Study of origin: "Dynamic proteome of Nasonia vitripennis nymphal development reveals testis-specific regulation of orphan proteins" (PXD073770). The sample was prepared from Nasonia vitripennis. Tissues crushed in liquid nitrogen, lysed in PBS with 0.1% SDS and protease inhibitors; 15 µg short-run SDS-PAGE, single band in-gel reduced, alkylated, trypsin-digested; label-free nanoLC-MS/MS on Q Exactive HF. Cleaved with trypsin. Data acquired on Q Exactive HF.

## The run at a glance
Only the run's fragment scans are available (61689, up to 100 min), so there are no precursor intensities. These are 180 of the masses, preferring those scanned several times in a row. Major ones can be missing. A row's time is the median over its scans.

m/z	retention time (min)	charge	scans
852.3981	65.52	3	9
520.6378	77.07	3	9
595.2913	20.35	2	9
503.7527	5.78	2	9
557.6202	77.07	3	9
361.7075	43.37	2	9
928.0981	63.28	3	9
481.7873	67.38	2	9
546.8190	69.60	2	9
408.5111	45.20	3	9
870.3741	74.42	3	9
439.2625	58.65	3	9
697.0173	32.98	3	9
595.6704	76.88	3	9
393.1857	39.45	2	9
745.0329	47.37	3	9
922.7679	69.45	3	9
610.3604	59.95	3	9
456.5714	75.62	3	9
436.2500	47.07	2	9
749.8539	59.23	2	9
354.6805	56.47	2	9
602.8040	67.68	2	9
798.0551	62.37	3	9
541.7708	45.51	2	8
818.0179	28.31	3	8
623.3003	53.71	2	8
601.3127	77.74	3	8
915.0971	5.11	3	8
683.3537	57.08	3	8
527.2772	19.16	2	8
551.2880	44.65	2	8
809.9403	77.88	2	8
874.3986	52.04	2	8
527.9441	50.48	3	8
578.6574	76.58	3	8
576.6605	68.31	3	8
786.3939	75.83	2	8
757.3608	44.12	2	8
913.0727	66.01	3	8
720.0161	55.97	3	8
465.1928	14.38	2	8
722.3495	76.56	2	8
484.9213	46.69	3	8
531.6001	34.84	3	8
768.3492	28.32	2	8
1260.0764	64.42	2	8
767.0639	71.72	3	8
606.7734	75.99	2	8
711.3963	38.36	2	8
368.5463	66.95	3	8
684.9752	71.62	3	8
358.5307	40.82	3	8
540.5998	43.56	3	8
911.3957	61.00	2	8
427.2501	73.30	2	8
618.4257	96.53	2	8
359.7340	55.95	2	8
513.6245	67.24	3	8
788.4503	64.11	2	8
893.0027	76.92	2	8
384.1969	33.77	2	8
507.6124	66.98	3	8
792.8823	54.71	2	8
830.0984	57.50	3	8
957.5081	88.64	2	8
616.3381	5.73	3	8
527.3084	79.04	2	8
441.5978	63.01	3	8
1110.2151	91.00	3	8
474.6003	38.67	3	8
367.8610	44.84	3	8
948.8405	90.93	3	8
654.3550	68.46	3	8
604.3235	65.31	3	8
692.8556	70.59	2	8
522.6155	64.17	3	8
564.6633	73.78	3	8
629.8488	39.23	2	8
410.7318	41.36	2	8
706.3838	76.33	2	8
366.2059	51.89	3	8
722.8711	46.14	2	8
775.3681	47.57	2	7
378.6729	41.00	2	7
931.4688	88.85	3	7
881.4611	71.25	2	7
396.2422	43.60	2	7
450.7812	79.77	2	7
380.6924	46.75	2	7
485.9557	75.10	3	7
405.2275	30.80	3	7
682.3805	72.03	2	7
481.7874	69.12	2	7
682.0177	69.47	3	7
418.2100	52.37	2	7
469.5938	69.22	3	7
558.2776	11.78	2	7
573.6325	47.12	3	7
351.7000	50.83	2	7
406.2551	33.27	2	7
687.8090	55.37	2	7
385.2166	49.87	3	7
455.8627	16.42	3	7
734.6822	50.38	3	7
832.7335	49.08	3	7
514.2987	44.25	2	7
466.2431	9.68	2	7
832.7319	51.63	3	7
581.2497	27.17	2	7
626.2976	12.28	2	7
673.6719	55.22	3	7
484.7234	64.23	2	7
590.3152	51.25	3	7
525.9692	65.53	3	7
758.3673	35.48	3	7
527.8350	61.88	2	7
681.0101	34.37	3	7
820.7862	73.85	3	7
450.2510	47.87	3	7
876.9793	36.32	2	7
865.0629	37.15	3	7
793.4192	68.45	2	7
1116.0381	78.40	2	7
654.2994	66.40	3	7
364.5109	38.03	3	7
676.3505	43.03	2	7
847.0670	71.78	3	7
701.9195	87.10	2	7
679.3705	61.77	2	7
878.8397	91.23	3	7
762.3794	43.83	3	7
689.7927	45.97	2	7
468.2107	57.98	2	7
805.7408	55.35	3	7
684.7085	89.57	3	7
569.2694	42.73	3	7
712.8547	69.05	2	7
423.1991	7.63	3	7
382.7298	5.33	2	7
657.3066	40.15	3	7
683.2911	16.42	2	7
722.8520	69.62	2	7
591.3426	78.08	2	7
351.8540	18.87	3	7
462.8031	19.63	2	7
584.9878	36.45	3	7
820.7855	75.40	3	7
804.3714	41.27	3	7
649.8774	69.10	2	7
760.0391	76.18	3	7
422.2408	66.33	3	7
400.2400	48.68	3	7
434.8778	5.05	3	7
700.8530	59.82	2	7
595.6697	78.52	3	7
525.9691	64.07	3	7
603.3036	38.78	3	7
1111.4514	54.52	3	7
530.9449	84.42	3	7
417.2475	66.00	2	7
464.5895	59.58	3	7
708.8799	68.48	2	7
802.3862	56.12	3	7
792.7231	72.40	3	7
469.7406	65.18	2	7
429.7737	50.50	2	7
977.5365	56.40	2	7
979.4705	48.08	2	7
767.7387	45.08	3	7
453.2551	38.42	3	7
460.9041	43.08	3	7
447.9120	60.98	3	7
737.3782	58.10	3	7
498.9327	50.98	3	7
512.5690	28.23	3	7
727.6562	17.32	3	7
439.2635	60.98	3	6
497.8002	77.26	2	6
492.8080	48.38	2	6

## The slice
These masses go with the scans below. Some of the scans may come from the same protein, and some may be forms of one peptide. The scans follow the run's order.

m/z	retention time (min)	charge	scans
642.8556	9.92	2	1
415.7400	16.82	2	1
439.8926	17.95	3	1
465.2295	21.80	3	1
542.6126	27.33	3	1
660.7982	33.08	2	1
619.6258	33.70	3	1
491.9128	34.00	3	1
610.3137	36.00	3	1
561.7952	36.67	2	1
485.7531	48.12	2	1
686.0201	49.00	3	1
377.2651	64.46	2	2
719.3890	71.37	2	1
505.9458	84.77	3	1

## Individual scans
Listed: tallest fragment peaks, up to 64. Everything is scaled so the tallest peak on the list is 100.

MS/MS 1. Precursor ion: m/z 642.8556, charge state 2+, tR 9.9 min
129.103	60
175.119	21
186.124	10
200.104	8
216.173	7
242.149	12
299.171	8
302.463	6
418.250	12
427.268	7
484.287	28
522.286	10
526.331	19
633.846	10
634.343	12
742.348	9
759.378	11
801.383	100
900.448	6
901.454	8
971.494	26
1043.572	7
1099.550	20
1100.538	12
Interpreted peaks:
175.12,y(1) +R
418.25,y(3) +SR
759.38,y(6) +PED
1043.57,y(9) +GKV
522.29,y(9)++
242.15,b(2) +IQ
299.17,b(3) +G
427.27,b(4) +K
526.33,b(5) +V
742.35,y(6)-NH3
633.85,precursor-H2O++
634.34,precursor-NH3++
Best hit: IQGKVPEDSRR
Estimated probability: 99%
Close rivals: -
Source protein: Galectin (100118196, A0A7M7M7W6)
Further peaks fit a co-eluting peptide: GKGAAVPSDQQAR (2+, m/z 642.84): b(2) 186.12, b(6) 484.29, y(7) 801.38, y(8) 900.45, y(9) 971.49, y(11) 1099.55

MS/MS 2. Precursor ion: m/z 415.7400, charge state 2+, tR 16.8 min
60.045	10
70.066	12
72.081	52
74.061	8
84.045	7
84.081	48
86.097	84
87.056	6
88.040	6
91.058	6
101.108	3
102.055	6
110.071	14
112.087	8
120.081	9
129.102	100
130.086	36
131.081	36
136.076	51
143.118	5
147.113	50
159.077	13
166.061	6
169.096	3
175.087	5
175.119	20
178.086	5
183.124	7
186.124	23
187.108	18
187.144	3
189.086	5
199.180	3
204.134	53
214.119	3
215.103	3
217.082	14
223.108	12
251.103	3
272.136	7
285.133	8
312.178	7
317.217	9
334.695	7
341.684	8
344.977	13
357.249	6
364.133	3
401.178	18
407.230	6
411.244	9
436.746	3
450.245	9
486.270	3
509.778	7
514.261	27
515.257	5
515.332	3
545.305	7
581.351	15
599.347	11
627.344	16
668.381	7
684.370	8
Interpreted peaks:
147.11,y(1) +K
204.13,y(2) +G
317.22,y(3) +L
272.14,b(2) +RD
401.18,b(3) +E
514.26,b(4) +I
627.34,b(5) +L
684.37,b(6) +G
129.10,y(1)-H2O
130.09,y(1)-NH3
186.12,y(2)-H2O
187.11,y(2)-NH3
486.27,a(4)
599.35,a(5)
407.23,precursor-NH3++
84.05,E-H2O immonium
84.08,K-NH3 immonium
86.10,L/I immonium
88.04,D immonium
101.11,K immonium
102.06,E immonium
112.09,R-NH3 immonium
Best hit: RDEILGK
Estimated probability: 99%
Close rivals: -
Source protein: CHK kinase-like domain-containing protein (A0A7M7GAM1)

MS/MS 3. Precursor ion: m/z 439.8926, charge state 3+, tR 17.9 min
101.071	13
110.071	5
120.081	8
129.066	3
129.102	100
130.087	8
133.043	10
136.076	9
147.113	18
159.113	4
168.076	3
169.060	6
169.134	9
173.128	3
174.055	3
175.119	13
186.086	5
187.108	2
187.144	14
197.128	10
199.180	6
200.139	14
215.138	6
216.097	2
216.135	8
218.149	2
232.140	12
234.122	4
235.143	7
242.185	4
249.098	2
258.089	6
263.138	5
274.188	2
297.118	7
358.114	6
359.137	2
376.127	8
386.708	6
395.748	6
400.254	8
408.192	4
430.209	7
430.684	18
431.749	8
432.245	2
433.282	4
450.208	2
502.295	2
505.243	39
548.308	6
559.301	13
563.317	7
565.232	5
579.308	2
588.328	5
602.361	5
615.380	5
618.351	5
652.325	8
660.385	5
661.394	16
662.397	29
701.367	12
Interpreted peaks:
147.11,y(1) +K
408.19,y(3) +C[Carbamidomethyl]T
505.24,y(4) +P
701.37,y(6) +PV
376.13,b(3) +C[Carbamidomethyl]SQ
129.10,y(1)-H2O
130.09,y(1)-NH3
358.11,b(3)-H2O
133.04,a(1)
101.07,Q immonium
Best hit: C[Carbamidomethyl]SQLKPVPC[Carbamidomethyl]TK
Estimated probability: 99%
Close rivals: -
Source protein: TIL domain-containing protein (100122687, A0A7M7M2V7)

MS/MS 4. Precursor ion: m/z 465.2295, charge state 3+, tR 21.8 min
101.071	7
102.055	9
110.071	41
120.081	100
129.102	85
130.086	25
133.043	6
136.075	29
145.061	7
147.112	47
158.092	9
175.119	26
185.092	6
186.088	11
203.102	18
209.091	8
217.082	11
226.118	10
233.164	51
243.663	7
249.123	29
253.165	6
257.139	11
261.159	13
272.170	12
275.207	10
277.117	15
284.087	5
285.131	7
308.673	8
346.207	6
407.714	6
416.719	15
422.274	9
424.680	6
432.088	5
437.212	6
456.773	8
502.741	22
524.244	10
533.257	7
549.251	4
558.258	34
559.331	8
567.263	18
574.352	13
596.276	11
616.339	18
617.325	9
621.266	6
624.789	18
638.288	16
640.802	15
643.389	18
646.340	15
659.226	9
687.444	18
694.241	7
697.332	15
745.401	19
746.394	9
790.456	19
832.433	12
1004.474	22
Interpreted peaks:
147.11,y(1) +K
275.21,y(2) +K
422.27,y(3) +F
559.33,y(4) +H
745.40,y(6) +GE
832.43,y(7) +S
416.72,y(7)++
1004.47,y(9) +GD
502.74,y(9)++
567.26,y(10)++ +E
640.80,y(11)++ +F
261.16,b(2) +IF
129.10,y(1)-H2O
130.09,y(1)-NH3
407.71,y(7)-H2O++
558.26,y(10)-H2O++
233.16,a(2)
145.06,int. SG
249.12,int. FE-CO
257.14,int. HF-CO
277.12,int. FE
285.13,int. HF
102.06,E immonium
110.07,H immonium
120.08,F immonium
Best hit: IFEGDSGEHFKK
Estimated probability: 99%
Close rivals: -
Source protein: Enoyl reductase (ER) domain-containing protein (100119905, A0A7M7HDZ6)

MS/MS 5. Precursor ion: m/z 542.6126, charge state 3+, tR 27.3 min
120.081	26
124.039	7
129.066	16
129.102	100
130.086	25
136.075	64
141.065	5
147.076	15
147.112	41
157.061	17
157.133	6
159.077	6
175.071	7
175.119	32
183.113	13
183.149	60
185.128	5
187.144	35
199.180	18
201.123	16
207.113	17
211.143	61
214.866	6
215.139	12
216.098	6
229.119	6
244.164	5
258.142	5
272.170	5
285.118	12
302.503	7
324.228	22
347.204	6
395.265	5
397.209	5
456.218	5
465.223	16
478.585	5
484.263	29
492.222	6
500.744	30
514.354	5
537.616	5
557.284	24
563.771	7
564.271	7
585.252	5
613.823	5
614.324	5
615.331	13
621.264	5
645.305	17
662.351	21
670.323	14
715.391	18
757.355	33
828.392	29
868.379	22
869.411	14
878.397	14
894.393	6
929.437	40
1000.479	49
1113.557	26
Interpreted peaks:
175.12,y(1) +R
347.20,y(3) +TA
484.26,y(4) +H
670.32,y(6) +AD
757.36,y(7) +S
828.39,y(8) +A
929.44,y(9) +T
465.22,y(9)++
1000.48,y(10) +A
500.74,y(10)++
1113.56,y(11) +I
557.28,y(11)++
613.82,y(12)++ +I
662.35,y(13)++ +P
175.07,b(2) +SS
456.22,y(9)-H2O++
492.22,y(10)-NH3++
157.06,b(2)-H2O
285.12,b(3)-H2O
147.08,a(2)
324.23,int. PII
395.27,int. PIIA
614.32,y(12)++ isotope
Best hit: SSQPIIATASADHTAR
Estimated probability: 99%
Close rivals: -
Source protein: WD repeat-containing protein 37 (A0A7M7T7H9)

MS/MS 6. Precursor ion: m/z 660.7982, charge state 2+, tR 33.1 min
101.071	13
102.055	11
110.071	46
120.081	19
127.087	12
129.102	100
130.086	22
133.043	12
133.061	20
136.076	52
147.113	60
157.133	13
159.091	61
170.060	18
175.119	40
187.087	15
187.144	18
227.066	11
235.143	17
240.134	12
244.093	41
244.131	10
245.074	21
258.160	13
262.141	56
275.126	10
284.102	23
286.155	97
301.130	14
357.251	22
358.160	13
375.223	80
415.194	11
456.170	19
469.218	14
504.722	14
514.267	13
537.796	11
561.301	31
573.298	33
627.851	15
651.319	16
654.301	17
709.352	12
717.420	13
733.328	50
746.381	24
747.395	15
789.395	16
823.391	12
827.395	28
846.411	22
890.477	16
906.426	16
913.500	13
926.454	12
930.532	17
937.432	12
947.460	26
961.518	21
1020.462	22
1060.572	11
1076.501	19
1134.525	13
Interpreted peaks:
147.11,y(1) +K
357.25,y(3) +PL
746.38,y(7)
906.43,y(8) +C[Carbamidomethyl]
1020.46,y(9) +N
1134.53,y(10) +N
301.13,b(2) +WN
129.10,y(1)-H2O
130.09,y(1)-NH3
286.16,y(5)-NH3++
284.10,b(2)-NH3
133.04,C(cam) immonium
159.09,W immonium
Best hit: WNNC[Carbamidomethyl]GTAC[Carbamidomethyl]PLK
Estimated probability: 99%
Close rivals: -
Source protein: TIL domain-containing protein (100122687, A0A7M7M2V7)
Further peaks fit a co-eluting peptide: DQETIC[Carbamidomethyl]PVDSR (2+, m/z 660.30): y(1) 175.12, b(2) 244.09, y(5) 573.30, y(6) 733.33, y(7) 846.41, y(8) 947.46, y(9) 1076.50

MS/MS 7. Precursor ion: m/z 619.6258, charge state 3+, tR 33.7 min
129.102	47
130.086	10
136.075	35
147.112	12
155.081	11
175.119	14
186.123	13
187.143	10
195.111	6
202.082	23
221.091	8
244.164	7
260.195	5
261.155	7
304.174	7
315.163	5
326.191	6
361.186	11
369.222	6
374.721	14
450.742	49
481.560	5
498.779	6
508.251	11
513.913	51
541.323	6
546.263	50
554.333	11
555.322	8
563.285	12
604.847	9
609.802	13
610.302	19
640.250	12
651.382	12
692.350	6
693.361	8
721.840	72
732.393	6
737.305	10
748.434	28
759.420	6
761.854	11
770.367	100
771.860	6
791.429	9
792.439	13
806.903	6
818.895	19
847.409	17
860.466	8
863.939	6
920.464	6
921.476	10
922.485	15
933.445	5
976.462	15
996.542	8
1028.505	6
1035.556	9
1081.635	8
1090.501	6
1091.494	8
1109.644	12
Interpreted peaks:
175.12,y(1) +R
369.22,y(3) +PP
450.74,y(7)++
508.25,y(8)++ +D
721.84,y(12)++
770.37,y(13)++ +P
513.91,y(13)+++
818.90,y(14)++ +P
546.26,y(14)+++
847.41,y(15)++ +G
221.09,b(2) +YG
761.85,y(13)-NH3++
136.08,Y immonium
Best hit: YGPPPTNDDFRNNPPR
Estimated probability: 99%
Close rivals: -
Source protein: Galectin (100118196, A0A7M7M7W6)

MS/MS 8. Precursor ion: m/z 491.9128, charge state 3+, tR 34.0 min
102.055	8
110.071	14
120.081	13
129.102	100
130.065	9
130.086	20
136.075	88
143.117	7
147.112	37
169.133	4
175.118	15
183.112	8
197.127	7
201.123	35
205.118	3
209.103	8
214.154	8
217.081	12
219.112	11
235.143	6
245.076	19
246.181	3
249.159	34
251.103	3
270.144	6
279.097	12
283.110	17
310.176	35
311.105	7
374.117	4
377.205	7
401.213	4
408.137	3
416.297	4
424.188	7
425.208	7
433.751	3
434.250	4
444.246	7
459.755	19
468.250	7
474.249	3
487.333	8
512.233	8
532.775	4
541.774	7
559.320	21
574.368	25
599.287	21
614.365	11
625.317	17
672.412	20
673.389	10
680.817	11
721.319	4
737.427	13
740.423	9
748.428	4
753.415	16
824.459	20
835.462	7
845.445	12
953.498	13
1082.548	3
Interpreted peaks:
147.11,y(1) +K
416.30,y(3) +IR
487.33,y(4) +A
574.37,y(5) +S
737.43,y(6) +Y
824.46,y(7) +S
953.50,y(8) +E
1082.55,y(9) +E
541.77,y(9)++
599.29,y(10)++ +D
680.82,y(11)++ +Y
129.10,y(1)-H2O
130.09,y(1)-NH3
468.25,y(8)-H2O++
532.78,y(9)-H2O++
249.16,a(2)
374.12,int. DEE
408.14,int. YDE
102.06,E immonium
136.08,Y immonium
Best hit: LYDEESYSAIRK
Estimated probability: 99%
Close rivals: -
Source protein: Translocon-associated protein subunit delta (100115407, A0A7M7G9P2)

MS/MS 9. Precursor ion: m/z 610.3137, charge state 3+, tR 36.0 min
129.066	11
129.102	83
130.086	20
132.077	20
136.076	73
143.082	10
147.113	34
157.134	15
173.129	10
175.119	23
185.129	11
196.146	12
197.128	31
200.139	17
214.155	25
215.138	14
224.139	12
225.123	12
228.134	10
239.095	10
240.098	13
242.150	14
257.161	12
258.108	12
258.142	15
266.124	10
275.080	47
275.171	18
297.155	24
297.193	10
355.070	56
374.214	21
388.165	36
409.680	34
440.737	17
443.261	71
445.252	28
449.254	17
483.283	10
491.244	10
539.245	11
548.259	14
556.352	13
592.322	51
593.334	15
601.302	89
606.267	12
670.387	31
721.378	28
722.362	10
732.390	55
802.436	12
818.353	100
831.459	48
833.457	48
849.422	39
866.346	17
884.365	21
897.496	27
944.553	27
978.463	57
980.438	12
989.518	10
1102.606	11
Interpreted peaks:
147.11,y(1) +K
275.17,y(2) +Q
491.24,y(4) +SE
606.27,y(5) +D
818.35,y(7) +PD
409.68,y(7)++
897.50,b(7)
449.25,b(7)++
129.10,y(1)-H2O
130.09,y(1)-NH3
257.16,y(2)-H2O
258.14,y(2)-NH3
440.74,b(7)-NH3++
136.08,Y immonium
Best hit: KLHQYLNLPDDSEQK isolated at M+1
Estimated probability: 90%
Close rivals: -
Source protein: Ribonuclease H2 subunit B (100678026, A0A7M7LQA8)

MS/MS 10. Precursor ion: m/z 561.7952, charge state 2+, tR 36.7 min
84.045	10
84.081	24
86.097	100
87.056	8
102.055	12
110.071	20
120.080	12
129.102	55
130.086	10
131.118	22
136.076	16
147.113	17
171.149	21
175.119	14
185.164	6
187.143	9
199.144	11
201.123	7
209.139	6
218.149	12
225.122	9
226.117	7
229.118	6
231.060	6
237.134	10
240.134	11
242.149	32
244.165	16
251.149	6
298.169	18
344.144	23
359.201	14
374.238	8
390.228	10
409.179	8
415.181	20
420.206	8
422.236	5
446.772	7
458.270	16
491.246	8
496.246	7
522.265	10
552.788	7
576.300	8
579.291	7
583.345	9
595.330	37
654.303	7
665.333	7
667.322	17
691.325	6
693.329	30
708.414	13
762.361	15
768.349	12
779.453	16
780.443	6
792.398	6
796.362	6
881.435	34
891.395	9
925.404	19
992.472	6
Interpreted peaks:
175.12,y(1) +R
359.20,y(3) +SP
458.27,y(4) +V
595.33,y(5) +H
298.17,y(5)++
708.41,y(6) +I
779.45,y(7) +A
390.23,y(7)++
446.77,y(8)++ +I
231.06,b(2) +DD
344.14,b(3) +I
415.18,b(4) +A
552.79,precursor-H2O++
86.10,L/I immonium
110.07,H immonium
Best hit: DDIAIHVSPR
Estimated probability: 90%
Close rivals: -
Source protein: Galectin (100118196, A0A7M7M7W6)
Further peaks fit a co-eluting peptide: HVGDLGNVEADSDGVAK (3+, m/z 561.60): y(1) 147.11, y(2) 218.15, b(2) 237.13, y(4) 374.24, b(4) 409.18, b(5) 522.27, y(6) 576.30, b(6) 579.29, y(7) 691.33, b(7) 693.33, y(8) 762.36, b(8) 792.40, b(10) 992.47

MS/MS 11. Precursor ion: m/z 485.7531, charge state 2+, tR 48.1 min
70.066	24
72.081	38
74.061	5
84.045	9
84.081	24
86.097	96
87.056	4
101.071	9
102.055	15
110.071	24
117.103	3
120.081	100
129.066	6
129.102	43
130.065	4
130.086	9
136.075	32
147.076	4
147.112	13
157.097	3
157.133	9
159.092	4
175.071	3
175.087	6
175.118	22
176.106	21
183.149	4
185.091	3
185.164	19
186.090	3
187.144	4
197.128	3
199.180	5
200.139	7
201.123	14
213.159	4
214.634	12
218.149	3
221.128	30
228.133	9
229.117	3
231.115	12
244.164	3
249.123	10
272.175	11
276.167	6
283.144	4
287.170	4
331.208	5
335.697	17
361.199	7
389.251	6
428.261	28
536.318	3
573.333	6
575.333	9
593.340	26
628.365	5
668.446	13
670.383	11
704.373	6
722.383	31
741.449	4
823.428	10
Interpreted peaks:
175.12,y(1) +R
276.17,y(2) +T
389.25,y(3) +I
536.32,y(4) +F
593.34,y(5) +G
722.38,y(6) +E
823.43,y(7) +T
249.12,b(2) +FT
575.33,y(5)-H2O
704.37,y(6)-H2O
231.12,b(2)-H2O
221.13,a(2)
74.06,T immonium
84.05,E-H2O immonium
86.10,L/I immonium
102.06,E immonium
120.08,F immonium
Best hit: FTEGFITR
Estimated probability: 99%
Close rivals: -
Source protein: Galectin (100118196, A0A7M7M7W6)

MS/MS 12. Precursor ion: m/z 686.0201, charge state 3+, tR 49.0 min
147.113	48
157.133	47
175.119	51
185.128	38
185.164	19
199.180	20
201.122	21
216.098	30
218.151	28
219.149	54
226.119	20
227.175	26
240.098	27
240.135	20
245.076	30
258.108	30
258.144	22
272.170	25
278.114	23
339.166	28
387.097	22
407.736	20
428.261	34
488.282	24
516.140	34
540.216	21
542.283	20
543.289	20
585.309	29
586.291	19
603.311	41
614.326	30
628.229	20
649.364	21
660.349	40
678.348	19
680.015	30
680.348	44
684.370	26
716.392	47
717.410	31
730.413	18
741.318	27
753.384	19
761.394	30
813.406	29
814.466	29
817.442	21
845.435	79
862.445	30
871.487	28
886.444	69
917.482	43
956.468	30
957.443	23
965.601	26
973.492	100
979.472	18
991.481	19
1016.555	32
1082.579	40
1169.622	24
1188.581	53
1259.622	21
Interpreted peaks:
147.11,y(1) +K
218.15,y(2) +A
717.41,y(7)
814.47,y(8) +P
407.74,y(8)++
871.49,y(9) +G
1082.58,y(11) +PN
1169.62,y(12) +S
585.31,y(12)++
649.36,y(13)++ +K
201.12,y(2)-NH3
387.10,b(3)-NH3
516.14,b(4)-NH3
628.23,b(5)-H2O
741.32,b(6)-H2O
957.44,b(8)-NH3
680.02,precursor-H2O+++
680.35,precursor-NH3+++
Best hit: QC[Carbamidomethyl]DELLKSPNGPSAEVLAK
Estimated probability: 90%
Close rivals: -
Source protein: Amidase domain-containing protein (100117731, A0A7M7TC23)
Further peaks fit a co-eluting peptide: IASQQELDEALR (2+, m/z 686.86): y(1) 175.12, b(2) 185.13, y(4) 488.28, y(5) 603.31, y(6) 716.39, y(7) 845.44, y(8) 973.49, y(10) 1188.58, y(11) 1259.62

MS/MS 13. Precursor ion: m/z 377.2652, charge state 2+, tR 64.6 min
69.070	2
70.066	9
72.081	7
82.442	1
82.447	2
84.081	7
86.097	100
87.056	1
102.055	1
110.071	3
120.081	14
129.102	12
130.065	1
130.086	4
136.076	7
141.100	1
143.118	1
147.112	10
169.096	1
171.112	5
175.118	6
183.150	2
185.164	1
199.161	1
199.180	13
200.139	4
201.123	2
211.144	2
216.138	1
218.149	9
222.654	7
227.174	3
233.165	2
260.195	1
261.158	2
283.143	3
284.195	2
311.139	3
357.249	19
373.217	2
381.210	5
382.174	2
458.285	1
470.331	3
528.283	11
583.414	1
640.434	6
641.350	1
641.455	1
Interpreted peaks:
147.11,y(1) +K
260.20,y(2) +L
357.25,y(3) +P
470.33,y(4) +L
583.41,y(5) +L
640.43,y(6) +G
171.11,b(2) +LG
284.20,b(3) +L
129.10,y(1)-H2O
130.09,y(1)-NH3
143.12,a(2)
183.15,int. LP-CO
199.18,int. LL-CO
211.14,int. LP
227.17,int. LL
70.07,P immonium
84.08,K-NH3 immonium
86.10,L/I immonium
Best hit: LGLLPLK
Estimated probability: 99%
Close rivals: -
Source protein: DNA-directed RNA polymerases I and III subunit RPAC1 (A0A7M7GD85)

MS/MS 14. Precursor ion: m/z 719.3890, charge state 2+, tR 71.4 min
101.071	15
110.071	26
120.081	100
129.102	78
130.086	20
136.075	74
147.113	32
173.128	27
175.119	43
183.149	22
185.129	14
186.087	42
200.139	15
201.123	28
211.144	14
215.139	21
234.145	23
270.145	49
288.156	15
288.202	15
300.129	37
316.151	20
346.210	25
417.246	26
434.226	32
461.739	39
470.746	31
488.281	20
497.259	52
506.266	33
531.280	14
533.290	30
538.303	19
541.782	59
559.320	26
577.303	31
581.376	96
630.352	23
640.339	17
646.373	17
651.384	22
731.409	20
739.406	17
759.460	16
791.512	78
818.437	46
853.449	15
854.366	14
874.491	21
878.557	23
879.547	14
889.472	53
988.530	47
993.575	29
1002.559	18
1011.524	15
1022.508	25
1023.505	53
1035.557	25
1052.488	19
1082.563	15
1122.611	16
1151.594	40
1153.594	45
Interpreted peaks:
175.12,y(1) +R
288.20,y(2) +L
581.38,y(5) +PPV
791.51,y(7) +PI
878.56,y(8) +S
993.58,y(9) +D
1122.61,y(10) +E
316.15,b(3) +SDI
488.28,y(9)-H2O++
288.16,a(3)
Best hit: SDIEDSPIPPVLR
Estimated probability: 90%
Close rivals: -
Source protein: WD repeat-containing protein 37 (A0A7M7T7H9)
Further peaks fit a co-eluting peptide: SSLYNDLLVAESK (2+, m/z 719.87): y(1) 147.11, y(2) 234.15, y(4) 434.23, y(5) 533.29, y(6) 646.37, y(7) 759.46, y(8) 874.49, y(9) 988.53, y(10) 1151.59

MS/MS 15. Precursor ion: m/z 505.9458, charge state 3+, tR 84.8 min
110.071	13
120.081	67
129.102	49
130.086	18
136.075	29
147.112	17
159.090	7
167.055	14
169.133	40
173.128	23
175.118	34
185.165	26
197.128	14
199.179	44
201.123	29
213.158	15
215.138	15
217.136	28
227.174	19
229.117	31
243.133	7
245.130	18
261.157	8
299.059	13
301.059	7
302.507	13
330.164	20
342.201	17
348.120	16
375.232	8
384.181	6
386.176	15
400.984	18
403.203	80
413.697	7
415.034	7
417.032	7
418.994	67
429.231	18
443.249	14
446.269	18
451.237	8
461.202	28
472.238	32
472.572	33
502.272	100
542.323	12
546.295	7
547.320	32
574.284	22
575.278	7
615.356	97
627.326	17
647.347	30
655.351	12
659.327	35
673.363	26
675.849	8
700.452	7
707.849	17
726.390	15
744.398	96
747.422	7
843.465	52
Interpreted peaks:
175.12,y(1) +R
403.20,y(3) +NN
502.27,y(4) +V
615.36,y(5) +L
744.40,y(6) +E
843.47,y(7) +V
245.13,b(2) +LM
461.20,b(4) +TD
574.28,b(5) +L
673.36,b(6) +V
386.18,y(3)-NH3
726.39,y(6)-H2O
655.35,b(6)-H2O
217.14,a(2)
546.30,a(5)
330.16,int. TDL
342.20,int. VEL
348.12,int. MTD
429.23,int. TDLV
Best hit: LMTDLVVELVNNR
Estimated probability: 99%
Close rivals: -
Source protein: CHK kinase-like domain-containing protein (A0A7M7GAM1)

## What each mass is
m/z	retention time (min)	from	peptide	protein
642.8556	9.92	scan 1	IQGKVPEDSRR	Galectin (A0A7M7M7W6)
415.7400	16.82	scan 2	RDEILGK	CHK kinase-like domain-containing protein (A0A7M7GAM1)
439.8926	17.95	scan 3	C[Carbamidomethyl]SQLKPVPC[Carbamidomethyl]TK	TIL domain-containing protein (A0A7M7M2V7)
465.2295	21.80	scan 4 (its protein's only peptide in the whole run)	IFEGDSGEHFKK	Enoyl reductase (ER) domain-containing protein (A0A7M7HDZ6) (rests on one peptide)
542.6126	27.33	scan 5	SSQPIIATASADHTAR	WD repeat-containing protein 37 (A0A7M7T7H9)
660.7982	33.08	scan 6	WNNC[Carbamidomethyl]GTAC[Carbamidomethyl]PLK	TIL domain-containing protein (A0A7M7M2V7)
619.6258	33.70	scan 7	YGPPPTNDDFRNNPPR	Galectin (A0A7M7M7W6)
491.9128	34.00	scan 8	LYDEESYSAIRK	Translocon-associated protein subunit delta (A0A7M7G9P2)
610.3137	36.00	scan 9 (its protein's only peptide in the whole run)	KLHQYLNLPDDSEQK isolated at M+1	Ribonuclease H2 subunit B (A0A7M7LQA8) (rests on one peptide)
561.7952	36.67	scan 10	DDIAIHVSPR	Galectin (A0A7M7M7W6)
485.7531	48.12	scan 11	FTEGFITR	Galectin (A0A7M7M7W6)
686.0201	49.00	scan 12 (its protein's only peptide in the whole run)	QC[Carbamidomethyl]DELLKSPNGPSAEVLAK	Amidase domain-containing protein (A0A7M7TC23) (rests on one peptide)
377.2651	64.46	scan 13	LGLLPLK	DNA-directed RNA polymerases I and III subunit RPAC1 (A0A7M7GD85)
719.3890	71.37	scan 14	SDIEDSPIPPVLR	WD repeat-containing protein 37 (A0A7M7T7H9)
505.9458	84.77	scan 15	LMTDLVVELVNNR	CHK kinase-like domain-containing protein (A0A7M7GAM1)

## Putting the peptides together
- Scans 1, 7, 10 and 11: 4 peptides of Galectin (100118196, A0A7M7M7W6). These scans cover residues 29-39, 54-71 and 187-202 of its 483 residues.
- Scans 2 and 15: 2 peptides of CHK kinase-like domain-containing protein (A0A7M7GAM1). These scans cover residues 236-242 and 416-428 of its 430 residues.
- Scans 3 and 6: 2 peptides of TIL domain-containing protein (100122687, A0A7M7M2V7). These scans cover residues 36-57 of its 86 residues.
- Scans 5 and 14: 2 peptides of WD repeat-containing protein 37 (A0A7M7T7H9). These scans cover residues 55-67 and 187-202 of its 508 residues.